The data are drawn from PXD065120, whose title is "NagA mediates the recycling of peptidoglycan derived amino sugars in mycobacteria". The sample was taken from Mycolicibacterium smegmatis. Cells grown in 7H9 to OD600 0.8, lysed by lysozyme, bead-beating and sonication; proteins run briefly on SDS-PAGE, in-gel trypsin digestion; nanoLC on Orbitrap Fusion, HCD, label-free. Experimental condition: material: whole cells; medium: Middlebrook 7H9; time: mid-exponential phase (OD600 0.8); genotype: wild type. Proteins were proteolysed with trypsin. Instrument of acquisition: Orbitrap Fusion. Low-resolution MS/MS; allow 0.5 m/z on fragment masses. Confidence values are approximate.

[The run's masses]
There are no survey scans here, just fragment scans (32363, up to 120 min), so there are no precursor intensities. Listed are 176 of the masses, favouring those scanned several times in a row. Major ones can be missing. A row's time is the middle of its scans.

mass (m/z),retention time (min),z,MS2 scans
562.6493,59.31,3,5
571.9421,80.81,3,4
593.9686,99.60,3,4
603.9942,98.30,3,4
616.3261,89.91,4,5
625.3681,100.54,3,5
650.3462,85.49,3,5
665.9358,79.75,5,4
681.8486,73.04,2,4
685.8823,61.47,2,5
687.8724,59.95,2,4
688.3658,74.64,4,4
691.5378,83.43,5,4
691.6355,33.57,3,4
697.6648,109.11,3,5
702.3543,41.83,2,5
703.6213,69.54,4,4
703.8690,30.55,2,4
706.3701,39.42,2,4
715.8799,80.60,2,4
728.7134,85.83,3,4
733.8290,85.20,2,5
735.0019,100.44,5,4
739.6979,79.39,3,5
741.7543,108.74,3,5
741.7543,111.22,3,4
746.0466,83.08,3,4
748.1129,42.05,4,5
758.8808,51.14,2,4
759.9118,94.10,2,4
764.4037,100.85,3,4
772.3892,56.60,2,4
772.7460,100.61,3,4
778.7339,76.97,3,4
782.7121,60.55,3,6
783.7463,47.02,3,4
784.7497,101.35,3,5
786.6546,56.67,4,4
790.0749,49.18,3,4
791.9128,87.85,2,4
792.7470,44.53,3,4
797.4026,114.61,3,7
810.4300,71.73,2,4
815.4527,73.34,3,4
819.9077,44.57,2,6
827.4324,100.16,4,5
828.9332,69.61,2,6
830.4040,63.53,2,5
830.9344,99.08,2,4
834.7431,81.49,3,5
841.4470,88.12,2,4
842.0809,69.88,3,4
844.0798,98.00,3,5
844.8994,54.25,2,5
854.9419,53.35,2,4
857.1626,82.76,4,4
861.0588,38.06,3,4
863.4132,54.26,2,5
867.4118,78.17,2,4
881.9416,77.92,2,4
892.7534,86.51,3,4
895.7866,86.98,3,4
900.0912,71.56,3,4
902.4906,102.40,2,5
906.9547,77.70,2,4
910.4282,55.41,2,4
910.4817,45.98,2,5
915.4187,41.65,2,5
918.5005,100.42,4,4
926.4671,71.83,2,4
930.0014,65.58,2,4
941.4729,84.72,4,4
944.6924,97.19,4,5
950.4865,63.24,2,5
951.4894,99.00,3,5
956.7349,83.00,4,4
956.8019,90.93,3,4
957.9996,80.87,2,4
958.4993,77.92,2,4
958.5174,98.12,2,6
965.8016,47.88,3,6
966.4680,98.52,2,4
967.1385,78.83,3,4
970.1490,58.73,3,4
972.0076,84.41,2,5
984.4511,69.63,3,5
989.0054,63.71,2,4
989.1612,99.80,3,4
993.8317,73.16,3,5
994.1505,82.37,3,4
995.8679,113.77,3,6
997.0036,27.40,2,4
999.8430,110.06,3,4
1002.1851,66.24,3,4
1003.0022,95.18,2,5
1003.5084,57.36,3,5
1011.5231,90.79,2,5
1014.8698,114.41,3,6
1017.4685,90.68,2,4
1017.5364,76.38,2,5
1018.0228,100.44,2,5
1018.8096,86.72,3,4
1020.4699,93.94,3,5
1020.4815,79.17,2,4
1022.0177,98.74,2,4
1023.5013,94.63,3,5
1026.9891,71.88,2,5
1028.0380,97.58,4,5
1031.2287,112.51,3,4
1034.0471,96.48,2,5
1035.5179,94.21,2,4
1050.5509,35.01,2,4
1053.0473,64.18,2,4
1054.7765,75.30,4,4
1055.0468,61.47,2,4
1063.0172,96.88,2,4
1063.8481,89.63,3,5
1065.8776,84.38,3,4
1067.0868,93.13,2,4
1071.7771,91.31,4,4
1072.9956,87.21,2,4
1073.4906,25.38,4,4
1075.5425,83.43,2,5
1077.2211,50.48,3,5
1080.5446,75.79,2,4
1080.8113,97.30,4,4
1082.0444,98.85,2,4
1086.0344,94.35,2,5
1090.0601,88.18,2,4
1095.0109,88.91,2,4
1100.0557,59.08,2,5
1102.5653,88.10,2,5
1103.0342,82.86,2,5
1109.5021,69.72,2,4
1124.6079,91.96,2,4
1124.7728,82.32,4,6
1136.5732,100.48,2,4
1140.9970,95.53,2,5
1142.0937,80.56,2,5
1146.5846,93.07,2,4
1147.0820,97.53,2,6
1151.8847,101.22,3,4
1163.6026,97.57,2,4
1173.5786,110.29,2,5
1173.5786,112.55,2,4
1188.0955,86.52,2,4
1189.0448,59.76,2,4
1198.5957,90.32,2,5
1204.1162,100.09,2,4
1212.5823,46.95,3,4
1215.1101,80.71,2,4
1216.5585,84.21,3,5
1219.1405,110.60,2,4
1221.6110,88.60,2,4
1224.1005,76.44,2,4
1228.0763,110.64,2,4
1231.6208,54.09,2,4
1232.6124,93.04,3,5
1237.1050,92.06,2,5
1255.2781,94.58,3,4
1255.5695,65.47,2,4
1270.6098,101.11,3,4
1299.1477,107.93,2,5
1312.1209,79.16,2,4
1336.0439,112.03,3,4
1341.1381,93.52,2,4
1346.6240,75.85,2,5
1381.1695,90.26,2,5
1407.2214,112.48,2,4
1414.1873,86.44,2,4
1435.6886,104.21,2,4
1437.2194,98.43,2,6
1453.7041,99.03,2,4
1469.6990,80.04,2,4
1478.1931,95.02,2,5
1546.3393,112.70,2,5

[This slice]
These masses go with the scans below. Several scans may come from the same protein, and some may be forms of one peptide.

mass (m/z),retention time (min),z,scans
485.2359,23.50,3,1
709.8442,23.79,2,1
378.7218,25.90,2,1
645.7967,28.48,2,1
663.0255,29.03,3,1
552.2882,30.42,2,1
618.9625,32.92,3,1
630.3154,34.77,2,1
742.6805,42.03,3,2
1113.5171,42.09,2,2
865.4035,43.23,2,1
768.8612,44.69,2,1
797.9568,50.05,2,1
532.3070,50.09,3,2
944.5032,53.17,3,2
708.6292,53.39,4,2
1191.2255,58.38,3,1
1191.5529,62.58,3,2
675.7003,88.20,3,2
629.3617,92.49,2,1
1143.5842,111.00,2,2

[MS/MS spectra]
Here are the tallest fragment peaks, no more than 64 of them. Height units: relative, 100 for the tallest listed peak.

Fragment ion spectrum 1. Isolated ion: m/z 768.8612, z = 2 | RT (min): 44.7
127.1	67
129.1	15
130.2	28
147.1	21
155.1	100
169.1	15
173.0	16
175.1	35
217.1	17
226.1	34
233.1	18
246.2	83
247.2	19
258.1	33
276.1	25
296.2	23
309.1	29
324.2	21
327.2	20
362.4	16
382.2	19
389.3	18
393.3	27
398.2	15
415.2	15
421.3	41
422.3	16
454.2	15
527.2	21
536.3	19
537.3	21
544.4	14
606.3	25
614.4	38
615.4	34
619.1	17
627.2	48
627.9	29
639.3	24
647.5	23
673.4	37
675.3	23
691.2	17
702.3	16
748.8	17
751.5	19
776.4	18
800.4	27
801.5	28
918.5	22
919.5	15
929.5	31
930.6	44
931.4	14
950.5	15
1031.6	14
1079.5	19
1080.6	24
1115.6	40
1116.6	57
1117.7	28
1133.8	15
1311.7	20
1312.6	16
Assignment: GPATMENYHFLEK
Match confidence: 99%
Ion assignments: 147.1 y1 | 276.1 y2 | 389.3 y3 | 536.3 y4 | 673.4 y5 | 950.5 y7 | 1079.5 y8 | 1311.7 y10 | 155.1 b2 | 226.1 b3 | 327.2 b4 | 129.1 y1-H2O | 130.2 y1-NH3 | 309.1 b4-H2O | 127.1 a2 | 1312.6 y10 iso1

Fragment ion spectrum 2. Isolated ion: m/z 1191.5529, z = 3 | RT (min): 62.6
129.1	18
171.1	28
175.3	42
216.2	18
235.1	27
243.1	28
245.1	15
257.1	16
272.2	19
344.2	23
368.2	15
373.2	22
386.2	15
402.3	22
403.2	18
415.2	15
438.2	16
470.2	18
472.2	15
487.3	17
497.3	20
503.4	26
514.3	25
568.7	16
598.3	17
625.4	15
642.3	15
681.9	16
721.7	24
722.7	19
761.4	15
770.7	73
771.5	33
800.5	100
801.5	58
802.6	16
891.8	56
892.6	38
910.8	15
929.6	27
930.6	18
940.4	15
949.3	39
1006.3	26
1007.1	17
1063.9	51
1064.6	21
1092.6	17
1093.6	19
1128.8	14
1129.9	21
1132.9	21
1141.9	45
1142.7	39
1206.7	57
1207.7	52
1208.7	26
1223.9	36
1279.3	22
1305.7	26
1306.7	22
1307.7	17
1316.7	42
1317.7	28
Assignment: VATNQQGGPM(+15.99)QYGVDNN(+0.98)GANPHVNYEPSITGGLR
Match confidence: 65%
Close rivals: VATNQQGGPM(+15.99)QYGVDNNGAN(+0.98)PHVNYEPSITGGLR (15%); VATNQQGGPM(+15.99)QYGVDNNGANPHVN(+0.98)YEPSITGGLR (10%)
The site of the modification is ambiguous.
Ion assignments (first sequence): 175.3 y1 | 402.3 y4 | 503.4 y5 | 800.5 y8 | 929.6 y9 | 1092.6 y10 | 1206.7 y11 | 1305.7 y12 | 770.7 y14++ | 891.8 y17++ | 949.3 y18++ | 1006.3 y19++ | 1063.9 y20++ | 1141.9 y22++ | 171.1 b2 | 272.2 b3 | 386.2 b4 | 514.3 b5 | 642.3 b6 | 368.2 b4-H2O | 497.3 b5-NH3 | 625.4 b6-NH3 | 801.5 y8 iso1 | 930.6 y9 iso1 | 1207.7 y11 iso1 | 1306.7 y12 iso1

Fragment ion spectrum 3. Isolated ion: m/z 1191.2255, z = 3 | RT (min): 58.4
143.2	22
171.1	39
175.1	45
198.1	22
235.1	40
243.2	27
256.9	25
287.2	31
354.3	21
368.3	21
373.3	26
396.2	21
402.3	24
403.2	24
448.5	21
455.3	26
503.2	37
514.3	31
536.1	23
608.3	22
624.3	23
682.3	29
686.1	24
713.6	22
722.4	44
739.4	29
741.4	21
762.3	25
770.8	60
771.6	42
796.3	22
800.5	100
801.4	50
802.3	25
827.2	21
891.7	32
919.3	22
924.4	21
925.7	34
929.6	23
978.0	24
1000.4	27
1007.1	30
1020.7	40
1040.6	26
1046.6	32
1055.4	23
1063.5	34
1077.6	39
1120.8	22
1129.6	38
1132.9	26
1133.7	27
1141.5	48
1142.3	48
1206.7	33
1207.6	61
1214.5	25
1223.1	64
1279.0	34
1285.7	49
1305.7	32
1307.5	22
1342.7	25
Assignment: VATNQQGGPM(+15.99)QYGVDNNGANPHVNYEPSITGGLR
Match confidence: 99%
Ion assignments: 175.1 y1 | 402.3 y4 | 503.2 y5 | 800.5 y8 | 929.6 y9 | 1206.7 y11 | 1305.7 y12 | 891.7 y17++ | 1063.5 y20++ | 1141.5 y22++ | 1223.1 y23++ | 171.1 b2 | 514.3 b5 | 1000.4 b10 | 924.4 b18++ | 368.3 b4-H2O | 624.3 b6-H2O | 682.3 b7-NH3 | 739.4 b8-NH3 | 143.2 a2 | 801.4 y8 iso1

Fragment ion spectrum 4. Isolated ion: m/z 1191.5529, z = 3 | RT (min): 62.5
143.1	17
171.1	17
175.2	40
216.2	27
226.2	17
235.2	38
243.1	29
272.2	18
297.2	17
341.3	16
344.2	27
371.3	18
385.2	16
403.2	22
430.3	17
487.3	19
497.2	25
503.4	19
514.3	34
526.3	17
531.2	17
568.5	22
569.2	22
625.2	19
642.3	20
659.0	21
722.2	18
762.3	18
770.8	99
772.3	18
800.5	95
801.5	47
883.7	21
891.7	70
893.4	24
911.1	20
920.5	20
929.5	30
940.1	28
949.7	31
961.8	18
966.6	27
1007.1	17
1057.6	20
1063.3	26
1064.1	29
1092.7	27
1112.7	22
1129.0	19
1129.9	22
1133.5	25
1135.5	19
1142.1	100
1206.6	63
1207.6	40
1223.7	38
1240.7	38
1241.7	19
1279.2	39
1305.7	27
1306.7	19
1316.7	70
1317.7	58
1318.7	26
Assignment: VATNQQGGPM(+15.99)QYGVDNN(+0.98)GANPHVNYEPSITGGLR
Match confidence: 45%
Close rivals: VATNQQGGPM(+15.99)QYGVDNNGANPHVN(+0.98)YEPSITGGLR (30%); VATNQQGGPM(+15.99)QYGVDNNGAN(+0.98)PHVNYEPSITGGLR (10%); VATNQQGGPM(+15.99)QYGVDN(+0.98)NGANPHVNYEPSITGGLR (5%)
The site of the modification is ambiguous.
Ion assignments (first sequence): 175.2 y1 | 503.4 y5 | 800.5 y8 | 929.5 y9 | 1092.7 y10 | 1206.6 y11 | 1305.7 y12 | 722.2 y13++ | 891.7 y17++ | 171.1 b2 | 272.2 b3 | 514.3 b5 | 642.3 b6 | 385.2 y4-NH3 | 497.2 b5-NH3 | 625.2 b6-NH3 | 143.1 a2 | 940.1 y26+++ or y18-H2O++ | 1063.3 y30+++ or y20++ | 801.5 y8 iso1 | 1207.6 y11 iso1 | 1306.7 y12 iso1

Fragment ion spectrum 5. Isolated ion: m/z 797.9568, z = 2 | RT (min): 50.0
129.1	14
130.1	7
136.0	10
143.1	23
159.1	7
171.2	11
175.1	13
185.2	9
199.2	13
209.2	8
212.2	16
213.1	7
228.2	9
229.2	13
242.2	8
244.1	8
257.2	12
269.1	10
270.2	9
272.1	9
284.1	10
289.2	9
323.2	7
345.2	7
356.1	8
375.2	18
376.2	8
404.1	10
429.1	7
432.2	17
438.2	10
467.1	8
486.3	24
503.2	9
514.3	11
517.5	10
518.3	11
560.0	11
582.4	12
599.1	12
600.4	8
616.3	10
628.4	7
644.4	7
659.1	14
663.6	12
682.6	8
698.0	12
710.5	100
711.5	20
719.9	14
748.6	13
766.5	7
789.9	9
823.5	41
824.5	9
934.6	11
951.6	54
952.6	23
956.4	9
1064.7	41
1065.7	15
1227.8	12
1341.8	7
Assignment: VGPNYLQLPVNRPK
Match confidence: 99%
Ion assignments: 244.1 y2 | 710.5 y6 | 823.5 y7 | 951.6 y8 | 1064.7 y9 | 1227.8 y10 | 1341.8 y11 | 719.9 y12++ | 748.6 y13++ | 644.4 b6 | 934.6 y8-NH3 | 503.2 a5 | 616.3 a6 | 514.3 b5-NH3 or y4 | 136.0 imm(Y) | 711.5 y6 iso1 | 824.5 y7 iso1 | 952.6 y8 iso1 | 1065.7 y9 iso1

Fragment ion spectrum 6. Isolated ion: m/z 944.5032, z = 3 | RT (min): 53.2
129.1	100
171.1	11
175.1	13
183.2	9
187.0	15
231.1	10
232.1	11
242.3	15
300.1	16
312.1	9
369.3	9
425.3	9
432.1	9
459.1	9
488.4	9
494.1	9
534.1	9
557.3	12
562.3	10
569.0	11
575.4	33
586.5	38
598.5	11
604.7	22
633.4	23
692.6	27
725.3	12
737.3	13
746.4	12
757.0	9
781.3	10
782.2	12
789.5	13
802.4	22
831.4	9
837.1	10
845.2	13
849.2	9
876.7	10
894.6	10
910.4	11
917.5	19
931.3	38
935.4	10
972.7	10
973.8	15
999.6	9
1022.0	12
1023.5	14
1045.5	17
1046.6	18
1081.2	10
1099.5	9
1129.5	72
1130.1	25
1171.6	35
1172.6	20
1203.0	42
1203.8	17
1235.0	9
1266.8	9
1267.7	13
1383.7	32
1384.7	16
Assignment: DAIKFPDVIHALKPDPVTHHQEPAR
Match confidence: 99%
Ion assignments: 175.1 y1 | 737.3 y6 | 369.3 y6++ | 488.4 y8++ | 1171.6 y10 | 586.5 y10++ | 1383.7 y12 | 692.6 y12++ | 917.5 y16++ | 973.8 y17++ | 1129.5 y20++ | 1203.0 y21++ | 802.4 y21+++ | 1266.8 y22++ | 187.0 b2 | 300.1 b3 | 575.4 b5 | 999.6 b9 | 569.0 b10++ | 725.3 b13++ | 557.3 b5-H2O | 1172.6 y10 iso1 | 1384.7 y12 iso1

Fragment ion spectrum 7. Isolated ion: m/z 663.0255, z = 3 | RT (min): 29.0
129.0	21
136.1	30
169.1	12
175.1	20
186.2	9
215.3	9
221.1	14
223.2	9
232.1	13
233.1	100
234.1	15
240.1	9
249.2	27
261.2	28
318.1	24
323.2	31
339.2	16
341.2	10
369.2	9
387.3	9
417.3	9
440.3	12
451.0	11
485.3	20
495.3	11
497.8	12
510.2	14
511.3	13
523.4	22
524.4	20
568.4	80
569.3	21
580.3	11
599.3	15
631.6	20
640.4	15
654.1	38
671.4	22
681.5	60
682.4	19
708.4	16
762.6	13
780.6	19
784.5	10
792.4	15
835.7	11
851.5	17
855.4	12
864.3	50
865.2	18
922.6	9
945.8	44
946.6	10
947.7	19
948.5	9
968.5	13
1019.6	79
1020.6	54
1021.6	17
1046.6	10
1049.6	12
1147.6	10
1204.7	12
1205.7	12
Assignment: PYGSGALHGKPAAVIGAAHGR
Match confidence: 99%
Ion assignments: 175.1 y1 | 232.1 y2 | 369.2 y3 | 440.3 y4 | 568.4 y6 | 681.5 y7 | 780.6 y8 | 851.5 y9 | 922.6 y10 | 1019.6 y11 | 1147.6 y12 | 1204.7 y13 | 671.4 y14++ | 792.4 y17++ | 835.7 y18++ | 864.3 y19++ | 945.8 y20++ | 261.2 b2 | 318.1 b3 | 968.5 b10 | 654.1 b14++ | 762.6 y8-H2O | 387.3 b4-H2O | 233.1 a2 | 136.1 imm(Y) | 569.3 y6 iso1 | 682.4 y7 iso1 | 1020.6 y11 iso1

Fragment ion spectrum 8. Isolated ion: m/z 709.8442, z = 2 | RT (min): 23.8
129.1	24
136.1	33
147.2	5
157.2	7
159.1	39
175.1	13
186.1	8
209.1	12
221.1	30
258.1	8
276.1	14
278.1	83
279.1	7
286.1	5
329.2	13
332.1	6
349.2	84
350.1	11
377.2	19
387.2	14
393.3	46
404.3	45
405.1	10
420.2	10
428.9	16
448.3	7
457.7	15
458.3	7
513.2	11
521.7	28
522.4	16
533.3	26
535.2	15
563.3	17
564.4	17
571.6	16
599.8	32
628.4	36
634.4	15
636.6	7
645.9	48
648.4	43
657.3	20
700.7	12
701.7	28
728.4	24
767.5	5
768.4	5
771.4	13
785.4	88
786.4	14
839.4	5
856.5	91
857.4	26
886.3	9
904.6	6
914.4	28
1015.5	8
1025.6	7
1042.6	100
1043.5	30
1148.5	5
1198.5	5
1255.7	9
Assignment: YGGVWAHDETRK
Match confidence: 99%
Ion assignments: 147.2 y1 | 404.3 y3 | 533.3 y4 | 648.4 y5 | 785.4 y6 | 393.3 y6++ | 856.5 y7 | 428.9 y7++ | 1042.6 y8 | 571.6 y9++ | 1198.5 y10 | 599.8 y10++ | 1255.7 y11 | 628.4 y11++ | 221.1 b2 | 278.1 b3 | 377.2 b4 | 563.3 b5 | 634.4 b6 | 771.4 b7 | 886.3 b8 | 1015.5 b9 | 129.1 y1-H2O | 286.1 y2-NH3 | 767.5 y6-H2O | 768.4 y6-NH3 | 839.4 y7-NH3 | 1025.6 y8-NH3 | 349.2 a4 | 700.7 parent-H2O++ | 159.1 imm(W) | 405.1 y3 iso1 | 786.4 y6 iso1 | 857.4 y7 iso1 | 1043.5 y8 iso1

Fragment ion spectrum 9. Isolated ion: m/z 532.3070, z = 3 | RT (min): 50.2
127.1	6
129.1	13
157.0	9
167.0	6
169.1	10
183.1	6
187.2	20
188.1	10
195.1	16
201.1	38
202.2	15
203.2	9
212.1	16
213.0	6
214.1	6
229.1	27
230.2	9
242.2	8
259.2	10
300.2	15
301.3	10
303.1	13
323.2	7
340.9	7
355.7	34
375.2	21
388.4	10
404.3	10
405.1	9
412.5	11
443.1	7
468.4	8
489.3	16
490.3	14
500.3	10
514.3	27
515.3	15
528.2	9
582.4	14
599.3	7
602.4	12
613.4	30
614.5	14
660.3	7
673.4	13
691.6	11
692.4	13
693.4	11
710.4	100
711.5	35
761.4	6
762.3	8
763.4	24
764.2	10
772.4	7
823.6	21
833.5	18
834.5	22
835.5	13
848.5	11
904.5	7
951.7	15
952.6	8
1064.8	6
The same neutral mass as scan 5, at another charge and at about the same time. Recurring here: that scan's y6, y7, y8 and y9.
Assignment: VGPNYLQLPVNRPK
Match confidence: 99%
Ion assignments: 201.1 y3++ | 514.3 y4 | 613.4 y5 | 710.4 y6 | 823.6 y7 | 412.5 y7++ | 951.7 y8 | 1064.8 y9 | 157.0 b2 | 772.4 b7 | 443.1 b8++ | 692.4 y6-H2O | 129.1 a2 or y1-H2O | 355.7 y9+++ or y6++ | 711.5 y6 iso1 | 952.6 y8 iso1

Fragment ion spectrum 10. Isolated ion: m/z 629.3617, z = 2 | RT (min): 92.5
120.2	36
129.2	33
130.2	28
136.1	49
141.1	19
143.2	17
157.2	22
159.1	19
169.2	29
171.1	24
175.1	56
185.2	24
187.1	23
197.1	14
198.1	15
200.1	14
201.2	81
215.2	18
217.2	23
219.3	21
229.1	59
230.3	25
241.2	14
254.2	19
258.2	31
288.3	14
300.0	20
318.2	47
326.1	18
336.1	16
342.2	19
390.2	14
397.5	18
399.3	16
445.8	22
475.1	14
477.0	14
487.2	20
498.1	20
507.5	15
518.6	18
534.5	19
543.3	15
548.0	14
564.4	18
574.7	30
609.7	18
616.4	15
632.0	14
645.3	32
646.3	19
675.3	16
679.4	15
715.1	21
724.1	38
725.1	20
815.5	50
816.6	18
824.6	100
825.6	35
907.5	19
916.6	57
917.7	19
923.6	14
Assignment: DLLTGISAQLAR
Match confidence: 99%
Ion assignments: 175.1 y1 | 487.2 y4 | 645.3 y6 | 815.5 y8 | 916.6 y9 | 229.1 b2 | 342.2 b3 | 157.2 y1-H2O | 201.2 a2 | 816.6 y8 iso1 | 917.7 y9 iso1

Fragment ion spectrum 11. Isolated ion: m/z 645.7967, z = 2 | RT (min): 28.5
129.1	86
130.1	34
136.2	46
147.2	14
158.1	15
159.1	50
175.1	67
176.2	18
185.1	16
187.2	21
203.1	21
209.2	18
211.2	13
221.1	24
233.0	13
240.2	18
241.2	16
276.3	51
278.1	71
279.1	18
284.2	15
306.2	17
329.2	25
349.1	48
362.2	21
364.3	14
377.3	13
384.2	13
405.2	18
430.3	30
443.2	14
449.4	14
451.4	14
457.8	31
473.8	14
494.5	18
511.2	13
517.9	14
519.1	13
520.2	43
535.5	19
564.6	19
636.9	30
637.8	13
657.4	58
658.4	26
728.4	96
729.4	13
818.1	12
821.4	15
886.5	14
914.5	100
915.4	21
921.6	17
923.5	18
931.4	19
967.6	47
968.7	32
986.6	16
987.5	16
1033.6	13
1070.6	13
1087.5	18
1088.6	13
Relative to scan 8, this peptide measures about 128.10 Da lighter. Shared peaks include that scan's b2, b3, b4 and b8. Shifted by that mass, divided by the ion's charge: scan 8's y3 to 276.3 (y2 here), y4 to 405.2 (y3 here), y5 to 520.2 (y4 here), y6 to 657.4 (y5 here), y6++ to 329.2 (y5++ here).
Assignment: YGGVWAHDETR
Match confidence: 99%
Ion assignments: 175.1 y1 | 276.3 y2 | 405.2 y3 | 520.2 y4 | 657.4 y5 | 329.2 y5++ | 728.4 y6 | 914.5 y7 | 457.8 y7++ | 1070.6 y9 | 564.6 y10++ | 221.1 b2 | 278.1 b3 | 377.3 b4 | 886.5 b8 | 158.1 y1-NH3 | 203.1 b2-H2O | 636.9 parent-H2O++ | 159.1 imm(W) | 658.4 y5 iso1 | 729.4 y6 iso1 | 915.4 y7 iso1

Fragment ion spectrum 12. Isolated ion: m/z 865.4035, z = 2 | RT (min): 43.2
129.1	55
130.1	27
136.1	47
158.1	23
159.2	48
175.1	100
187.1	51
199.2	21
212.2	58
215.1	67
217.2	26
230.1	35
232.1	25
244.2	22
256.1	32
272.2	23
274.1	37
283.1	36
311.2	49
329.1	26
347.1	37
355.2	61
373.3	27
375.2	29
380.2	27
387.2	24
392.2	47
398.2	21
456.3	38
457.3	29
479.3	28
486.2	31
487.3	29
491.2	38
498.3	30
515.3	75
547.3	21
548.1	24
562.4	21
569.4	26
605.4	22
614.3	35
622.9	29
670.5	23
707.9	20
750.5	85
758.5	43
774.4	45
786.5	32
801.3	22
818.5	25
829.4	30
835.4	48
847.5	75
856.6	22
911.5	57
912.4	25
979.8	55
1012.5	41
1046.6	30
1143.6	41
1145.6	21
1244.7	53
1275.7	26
Assignment: DVTGLTMTHC(+57.02)VPNER
Match confidence: 99%
Ion assignments: 175.1 y1 | 515.3 y4 | 614.3 y5 | 774.4 y6 | 911.5 y7 | 456.3 y7++ | 1012.5 y8 | 1143.6 y9 | 1244.7 y10 | 622.9 y10++ | 707.9 y12++ | 758.5 y13++ | 215.1 b2 | 373.3 b4 | 486.2 b5 | 158.1 y1-NH3 | 670.5 y11-H2O++ | 355.2 b4-H2O | 569.4 b6-H2O | 187.1 a2 | 856.6 parent-H2O++ | 912.4 y7 iso1

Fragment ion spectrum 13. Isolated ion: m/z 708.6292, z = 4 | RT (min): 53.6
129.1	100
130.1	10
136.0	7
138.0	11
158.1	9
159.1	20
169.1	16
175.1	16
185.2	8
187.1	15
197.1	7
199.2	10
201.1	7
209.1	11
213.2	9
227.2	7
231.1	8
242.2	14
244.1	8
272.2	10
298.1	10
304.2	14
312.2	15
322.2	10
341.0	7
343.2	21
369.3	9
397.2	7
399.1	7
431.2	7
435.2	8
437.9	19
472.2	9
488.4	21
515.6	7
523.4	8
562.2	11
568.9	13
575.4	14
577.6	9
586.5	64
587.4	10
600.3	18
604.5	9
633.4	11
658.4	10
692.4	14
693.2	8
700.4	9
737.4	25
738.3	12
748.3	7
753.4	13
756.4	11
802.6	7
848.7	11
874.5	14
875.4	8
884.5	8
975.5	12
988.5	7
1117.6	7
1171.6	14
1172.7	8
Same neutral mass as scan 6, in a different charge state and at about the same time. Recurring here: that scan's b10++, y1, y6, y6++, y8++, y10, y10++ and y12++.
Assignment: DAIKFPDVIHALKPDPVTHHQEPAR
Match confidence: 99%
Ion assignments: 175.1 y1 | 343.2 y3 | 472.2 y4 | 600.3 y5 | 737.4 y6 | 369.3 y6++ | 874.5 y7 | 437.9 y7++ | 975.5 y8 | 488.4 y8++ | 1171.6 y10 | 586.5 y10++ | 692.4 y12++ | 756.4 y13++ | 848.7 y15++ | 753.4 y20+++ | 187.1 b2 | 575.4 b5 | 568.9 b10++ | 604.5 b11++ | 158.1 y1-NH3 | 169.1 b2-H2O | 159.1 a2 | 272.2 a3 | 738.3 y6 iso1 | 875.4 y7 iso1 | 1172.7 y10 iso1

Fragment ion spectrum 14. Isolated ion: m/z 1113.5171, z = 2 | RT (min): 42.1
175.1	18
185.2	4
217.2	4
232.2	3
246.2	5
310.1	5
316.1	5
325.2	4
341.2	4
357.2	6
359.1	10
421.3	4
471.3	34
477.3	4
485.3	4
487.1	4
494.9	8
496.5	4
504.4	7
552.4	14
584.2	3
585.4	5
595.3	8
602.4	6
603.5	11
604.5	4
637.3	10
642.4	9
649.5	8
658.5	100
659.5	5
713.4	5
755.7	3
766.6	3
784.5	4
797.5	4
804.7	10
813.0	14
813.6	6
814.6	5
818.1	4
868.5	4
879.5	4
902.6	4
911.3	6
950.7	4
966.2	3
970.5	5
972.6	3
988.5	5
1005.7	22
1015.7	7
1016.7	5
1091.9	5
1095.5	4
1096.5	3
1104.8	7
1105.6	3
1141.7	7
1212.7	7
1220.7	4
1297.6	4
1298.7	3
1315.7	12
Assignment: TDVSAQPPDPDDNRDVLTDR
Match confidence: 90%
Ion assignments: 175.1 y1 | 504.4 y4 | 603.5 y5 | 988.5 y8 | 1315.7 y11 | 658.5 y11++ | 813.0 y14++ | 1005.7 y18++ | 217.2 b2 | 316.1 b3 | 602.4 b6 | 970.5 y8-H2O | 1297.6 y11-H2O | 1220.7 b12-H2O | 1095.5 a11 | 604.5 y5 iso1

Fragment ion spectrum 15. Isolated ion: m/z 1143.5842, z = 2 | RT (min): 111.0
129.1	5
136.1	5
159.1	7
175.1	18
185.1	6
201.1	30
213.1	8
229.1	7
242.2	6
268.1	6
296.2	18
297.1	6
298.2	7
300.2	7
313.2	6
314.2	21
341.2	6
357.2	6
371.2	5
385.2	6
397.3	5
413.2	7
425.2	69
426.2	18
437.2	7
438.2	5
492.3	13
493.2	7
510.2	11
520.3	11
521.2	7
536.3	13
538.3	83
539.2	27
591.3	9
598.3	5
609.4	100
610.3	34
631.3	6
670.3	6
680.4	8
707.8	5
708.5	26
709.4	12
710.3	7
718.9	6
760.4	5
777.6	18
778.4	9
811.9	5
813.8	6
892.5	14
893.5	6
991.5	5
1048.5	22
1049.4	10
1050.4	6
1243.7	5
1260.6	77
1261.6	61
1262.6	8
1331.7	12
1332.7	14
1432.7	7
Assignment: QLAELAVETAPDGVDLQVFDR
Match confidence: 99%
Ion assignments: 175.1 y1 | 437.2 y3 | 536.3 y4 | 777.6 y6 | 892.5 y7 | 991.5 y8 | 1048.5 y9 | 1260.6 y11 | 1331.7 y12 | 1432.7 y13 | 242.2 b2 | 313.2 b3 | 760.4 y6-NH3 | 1243.7 y11-NH3 | 707.8 y13-H2O++ | 296.2 b3-NH3 | 425.2 b4-NH3 | 538.3 b5-NH3 | 609.4 b6-NH3 | 708.5 b7-NH3 | 426.2 b4-NH3 iso1 | 539.2 b5-NH3 iso1 | 610.3 b6-NH3 iso1 | 709.4 b7-NH3 iso1 | 893.5 y7 iso1 | 1049.4 y9 iso1 | 1261.6 y11 iso1

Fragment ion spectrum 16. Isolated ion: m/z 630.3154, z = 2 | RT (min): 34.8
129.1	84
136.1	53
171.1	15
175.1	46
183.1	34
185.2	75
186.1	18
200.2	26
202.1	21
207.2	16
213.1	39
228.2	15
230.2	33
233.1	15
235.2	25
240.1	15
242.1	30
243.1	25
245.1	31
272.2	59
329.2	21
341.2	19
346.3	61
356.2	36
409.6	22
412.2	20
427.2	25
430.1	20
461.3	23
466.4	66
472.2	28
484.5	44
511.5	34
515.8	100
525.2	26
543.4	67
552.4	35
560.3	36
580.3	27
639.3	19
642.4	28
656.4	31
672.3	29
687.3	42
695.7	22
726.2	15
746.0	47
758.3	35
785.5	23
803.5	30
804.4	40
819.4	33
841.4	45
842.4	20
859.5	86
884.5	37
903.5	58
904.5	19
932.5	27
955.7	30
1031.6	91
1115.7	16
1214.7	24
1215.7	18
Assignment: GVPM(+15.99)TAGC(+57.02)VVPR
Match confidence: 90%
Ion assignments: 175.1 y1 | 272.2 y2 | 687.3 y6 | 758.3 y7 | 859.5 y8 | 552.4 y10++ | 129.1 a2

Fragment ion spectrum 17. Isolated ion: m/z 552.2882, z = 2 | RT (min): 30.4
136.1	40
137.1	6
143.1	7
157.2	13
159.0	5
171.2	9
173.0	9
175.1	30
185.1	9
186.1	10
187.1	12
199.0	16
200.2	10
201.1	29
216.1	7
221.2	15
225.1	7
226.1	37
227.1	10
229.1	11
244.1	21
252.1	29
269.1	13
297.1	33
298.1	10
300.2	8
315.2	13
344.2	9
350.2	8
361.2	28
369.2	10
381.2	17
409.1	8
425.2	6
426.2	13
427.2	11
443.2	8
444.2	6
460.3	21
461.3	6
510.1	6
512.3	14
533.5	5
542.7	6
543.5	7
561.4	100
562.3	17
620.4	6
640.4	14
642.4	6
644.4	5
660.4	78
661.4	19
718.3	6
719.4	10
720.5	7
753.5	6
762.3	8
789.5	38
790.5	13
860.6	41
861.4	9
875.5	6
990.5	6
Assignment: ENAEVTVSVR
Match confidence: 99%
Ion assignments: 175.1 y1 | 361.2 y3 | 460.3 y4 | 561.4 y5 | 660.4 y6 | 789.5 y7 | 860.6 y8 | 244.1 b2 | 315.2 b3 | 644.4 b6 | 157.2 y1-H2O | 344.2 y3-NH3 | 443.2 y4-NH3 | 642.4 y6-H2O | 226.1 b2-H2O | 297.1 b3-H2O | 426.2 b4-H2O | 216.1 a2 | 461.3 y4 iso1 | 562.3 y5 iso1 | 661.4 y6 iso1 | 790.5 y7 iso1 | 861.4 y8 iso1

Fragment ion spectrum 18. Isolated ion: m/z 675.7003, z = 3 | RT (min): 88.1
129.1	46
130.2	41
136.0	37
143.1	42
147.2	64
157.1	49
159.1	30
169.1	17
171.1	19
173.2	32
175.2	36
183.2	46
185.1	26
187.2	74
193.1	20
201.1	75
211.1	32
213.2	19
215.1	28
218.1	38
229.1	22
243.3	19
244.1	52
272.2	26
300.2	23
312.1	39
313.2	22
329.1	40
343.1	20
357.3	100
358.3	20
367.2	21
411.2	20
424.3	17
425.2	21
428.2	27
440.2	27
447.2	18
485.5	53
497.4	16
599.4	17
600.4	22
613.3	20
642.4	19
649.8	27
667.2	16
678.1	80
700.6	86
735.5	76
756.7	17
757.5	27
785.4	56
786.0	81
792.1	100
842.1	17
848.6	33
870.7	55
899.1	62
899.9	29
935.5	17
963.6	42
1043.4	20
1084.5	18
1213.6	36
Assignment: VGEGLGITVDDVRDLEPLK
Match confidence: 99%
Ion assignments: 147.2 y1 | 357.3 y3 | 599.4 y5 | 300.2 y5++ | 485.5 y8++ | 1084.5 y9 | 600.4 y10++ | 649.8 y11++ | 700.6 y12++ | 785.4 y14++ | 842.1 y15++ | 963.6 y18++ | 157.1 b2 | 343.1 b4 | 243.3 y2-NH3 | 129.1 a2 or y1-H2O | 870.7 y7 or y16++ | 358.3 y3 iso1

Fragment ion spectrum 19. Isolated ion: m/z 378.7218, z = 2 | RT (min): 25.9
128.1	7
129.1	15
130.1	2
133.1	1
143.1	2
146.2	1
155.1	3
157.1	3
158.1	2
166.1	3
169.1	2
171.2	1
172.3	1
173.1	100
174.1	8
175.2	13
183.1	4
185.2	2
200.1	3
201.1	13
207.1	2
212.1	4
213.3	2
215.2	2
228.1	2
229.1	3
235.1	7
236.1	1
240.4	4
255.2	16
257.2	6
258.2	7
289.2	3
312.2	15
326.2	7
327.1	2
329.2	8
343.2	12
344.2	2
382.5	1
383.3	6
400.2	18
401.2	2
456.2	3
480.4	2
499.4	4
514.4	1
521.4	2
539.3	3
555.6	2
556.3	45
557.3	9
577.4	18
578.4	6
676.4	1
Assignment: SLGVAGPR
Match confidence: 99%
Ion assignments: 175.2 y1 | 329.2 y3 | 400.2 y4 | 499.4 y5 | 556.3 y6 | 201.1 b2 | 258.2 b3 | 157.1 y1-H2O | 255.2 y2-NH3 | 312.2 y3-NH3 | 383.3 y4-NH3 | 539.3 y6-NH3 | 183.1 b2-H2O | 173.1 a2 | 401.2 y4 iso1 | 557.3 y6 iso1

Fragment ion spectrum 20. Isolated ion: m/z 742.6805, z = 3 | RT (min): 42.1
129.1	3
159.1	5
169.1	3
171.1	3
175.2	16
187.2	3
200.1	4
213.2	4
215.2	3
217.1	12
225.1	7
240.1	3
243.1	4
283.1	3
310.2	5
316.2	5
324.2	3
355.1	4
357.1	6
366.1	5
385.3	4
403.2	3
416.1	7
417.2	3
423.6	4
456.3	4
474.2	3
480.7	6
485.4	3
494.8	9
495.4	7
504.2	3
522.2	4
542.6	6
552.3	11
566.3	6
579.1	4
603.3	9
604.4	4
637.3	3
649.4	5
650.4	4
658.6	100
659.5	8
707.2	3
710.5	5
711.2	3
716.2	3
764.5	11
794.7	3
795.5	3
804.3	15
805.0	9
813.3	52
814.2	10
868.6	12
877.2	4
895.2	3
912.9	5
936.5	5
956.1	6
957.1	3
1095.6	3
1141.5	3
The same neutral mass as scan 14, at another charge and at about the same time. The peaks in common include that scan's b2, b3, y1, y4, y5, y11++ and y14++.
Assignment: TDVSAQPPDPDDNRDVLTDR
Match confidence: 99%
Ion assignments: 175.2 y1 | 504.2 y4 | 603.3 y5 | 494.8 y8++ | 552.3 y9++ | 658.6 y11++ | 764.5 y13++ | 813.3 y14++ | 956.1 y17++ | 217.1 b2 | 316.2 b3 | 403.2 b4 | 474.2 b5 | 385.3 b4-H2O | 604.4 y5 iso1

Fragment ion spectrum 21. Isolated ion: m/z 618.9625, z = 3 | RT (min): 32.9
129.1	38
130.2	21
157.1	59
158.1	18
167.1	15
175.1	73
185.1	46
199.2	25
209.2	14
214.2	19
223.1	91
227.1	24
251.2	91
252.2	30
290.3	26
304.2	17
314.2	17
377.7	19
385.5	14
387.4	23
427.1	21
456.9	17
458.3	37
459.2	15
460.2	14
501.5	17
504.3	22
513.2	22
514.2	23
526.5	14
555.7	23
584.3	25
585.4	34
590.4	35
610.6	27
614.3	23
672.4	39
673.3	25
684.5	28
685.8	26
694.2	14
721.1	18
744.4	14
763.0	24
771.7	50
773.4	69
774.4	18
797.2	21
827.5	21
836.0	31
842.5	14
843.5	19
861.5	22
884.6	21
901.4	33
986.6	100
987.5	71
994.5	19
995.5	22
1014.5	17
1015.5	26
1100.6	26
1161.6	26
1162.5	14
Assignment: SPETAAHFLQTSASHDR
Match confidence: 99%
Ion assignments: 175.1 y1 | 290.3 y2 | 427.1 y3 | 214.2 y3++ | 514.2 y4 | 585.4 y5 | 672.4 y6 | 773.4 y7 | 901.4 y8 | 1014.5 y9 | 1161.6 y10 | 685.8 y12++ | 721.1 y13++ | 771.7 y14++ | 836.0 y15++ | 884.6 y16++ | 590.4 y16+++ | 185.1 b2 | 314.2 b3 | 694.2 b7 | 167.1 b2-H2O | 157.1 a2 or y1-H2O | 387.4 y7++ or a4 | 774.4 y7 iso1 | 1162.5 y10 iso1

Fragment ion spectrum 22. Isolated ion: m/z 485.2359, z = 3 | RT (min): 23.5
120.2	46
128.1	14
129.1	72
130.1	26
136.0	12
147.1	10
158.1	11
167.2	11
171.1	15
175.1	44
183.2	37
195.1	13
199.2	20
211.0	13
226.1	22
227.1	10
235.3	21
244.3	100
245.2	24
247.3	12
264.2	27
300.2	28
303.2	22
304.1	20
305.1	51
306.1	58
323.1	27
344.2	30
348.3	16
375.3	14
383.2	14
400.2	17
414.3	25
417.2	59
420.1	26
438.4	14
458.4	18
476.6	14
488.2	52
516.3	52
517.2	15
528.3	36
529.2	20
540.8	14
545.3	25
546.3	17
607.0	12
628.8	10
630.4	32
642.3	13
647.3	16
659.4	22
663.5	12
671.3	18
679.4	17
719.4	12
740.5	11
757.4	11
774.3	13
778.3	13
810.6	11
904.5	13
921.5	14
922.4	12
Assignment: QGHPIFDNQNQR
Match confidence: 99%
Ion assignments: 175.1 y1 | 303.2 y2 | 417.2 y3 | 545.3 y4 | 659.4 y5 | 774.3 y6 | 921.5 y7 | 663.5 y11++ | 323.1 b3 | 420.1 b4 | 400.2 y3-NH3 | 642.3 y5-NH3 | 305.1 b3-H2O | 306.1 b3-NH3 | 158.1 a2 or y1-NH3 | 120.2 imm(F)

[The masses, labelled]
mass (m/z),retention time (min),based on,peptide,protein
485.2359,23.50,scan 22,QGHPIFDNQNQR,catalase (I7GAC8)
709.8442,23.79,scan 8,YGGVWAHDETRK,NADPH-dependent FMN reductase (I7FIU5)
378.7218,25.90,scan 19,SLGVAGPR,NADPH-dependent FMN reductase (I7FIU5)
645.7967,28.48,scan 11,YGGVWAHDETR,NADPH-dependent FMN reductase (I7FIU5)
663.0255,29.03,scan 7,PYGSGALHGKPAAVIGAAHGR,NADPH-dependent FMN reductase (I7FIU5)
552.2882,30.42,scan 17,ENAEVTVSVR,NADPH-dependent FMN reductase (I7FIU5)
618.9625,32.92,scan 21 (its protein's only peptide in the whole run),SPETAAHFLQTSASHDR,Cyclopentanol dehydrogenase (A0QV78) (rests on one peptide)
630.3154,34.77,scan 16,GVPM(+15.99)TAGC(+57.02)VVPR,Cell division initiation protein (A0QV18)
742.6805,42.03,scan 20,TDVSAQPPDPDDNRDVLTDR,catalase (I7GAC8)
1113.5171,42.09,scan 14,TDVSAQPPDPDDNRDVLTDR,catalase (I7GAC8)
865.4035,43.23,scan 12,DVTGLTMTHC(+57.02)VPNER,catalase (I7GAC8)
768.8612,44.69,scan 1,GPATMENYHFLEK,catalase (I7GAC8)
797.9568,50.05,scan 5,VGPNYLQLPVNRPK,catalase (I7GAC8)
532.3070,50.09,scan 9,VGPNYLQLPVNRPK,catalase (I7GAC8)
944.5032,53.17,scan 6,DAIKFPDVIHALKPDPVTHHQEPAR,catalase (I7GAC8)
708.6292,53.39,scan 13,DAIKFPDVIHALKPDPVTHHQEPAR,catalase (I7GAC8)
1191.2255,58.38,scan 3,VATNQQGGPM(+15.99)QYGVDNNGANPHVNYEPSITGGLR,catalase (I7GAC8)
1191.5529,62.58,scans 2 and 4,VATNQQGGPM(+15.99)QYGVDNN(+0.98)GANPHVNYEPSITGGLR (site uncertain),catalase (I7GAC8)
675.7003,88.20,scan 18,VGEGLGITVDDVRDLEPLK,catalase (I7GAC8)
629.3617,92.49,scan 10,DLLTGISAQLAR,"Transcriptional regulator, TetR family protein (A0R147)"
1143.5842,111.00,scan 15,QLAELAVETAPDGVDLQVFDR,NADPH-dependent FMN reductase (I7FIU5)

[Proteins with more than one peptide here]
- Scans 1, 2, 3, 4, 5, 6, 9, 12, 13, 14, 18, 20 and 22: 8 peptides of catalase (MSMEI_6071, I7GAC8). These scans cover residues 2-33, 39-51, 153-177, 362-375, 379-412, 493-511 and 533-547 of its 553 residues.
- Scans 7, 8, 11, 15, 17 and 19: 6 peptides of NADPH-dependent FMN reductase (MSMEI_0987, I7FIU5). These scans cover residues 21-41, 99-139 and 160-169 of its 187 residues.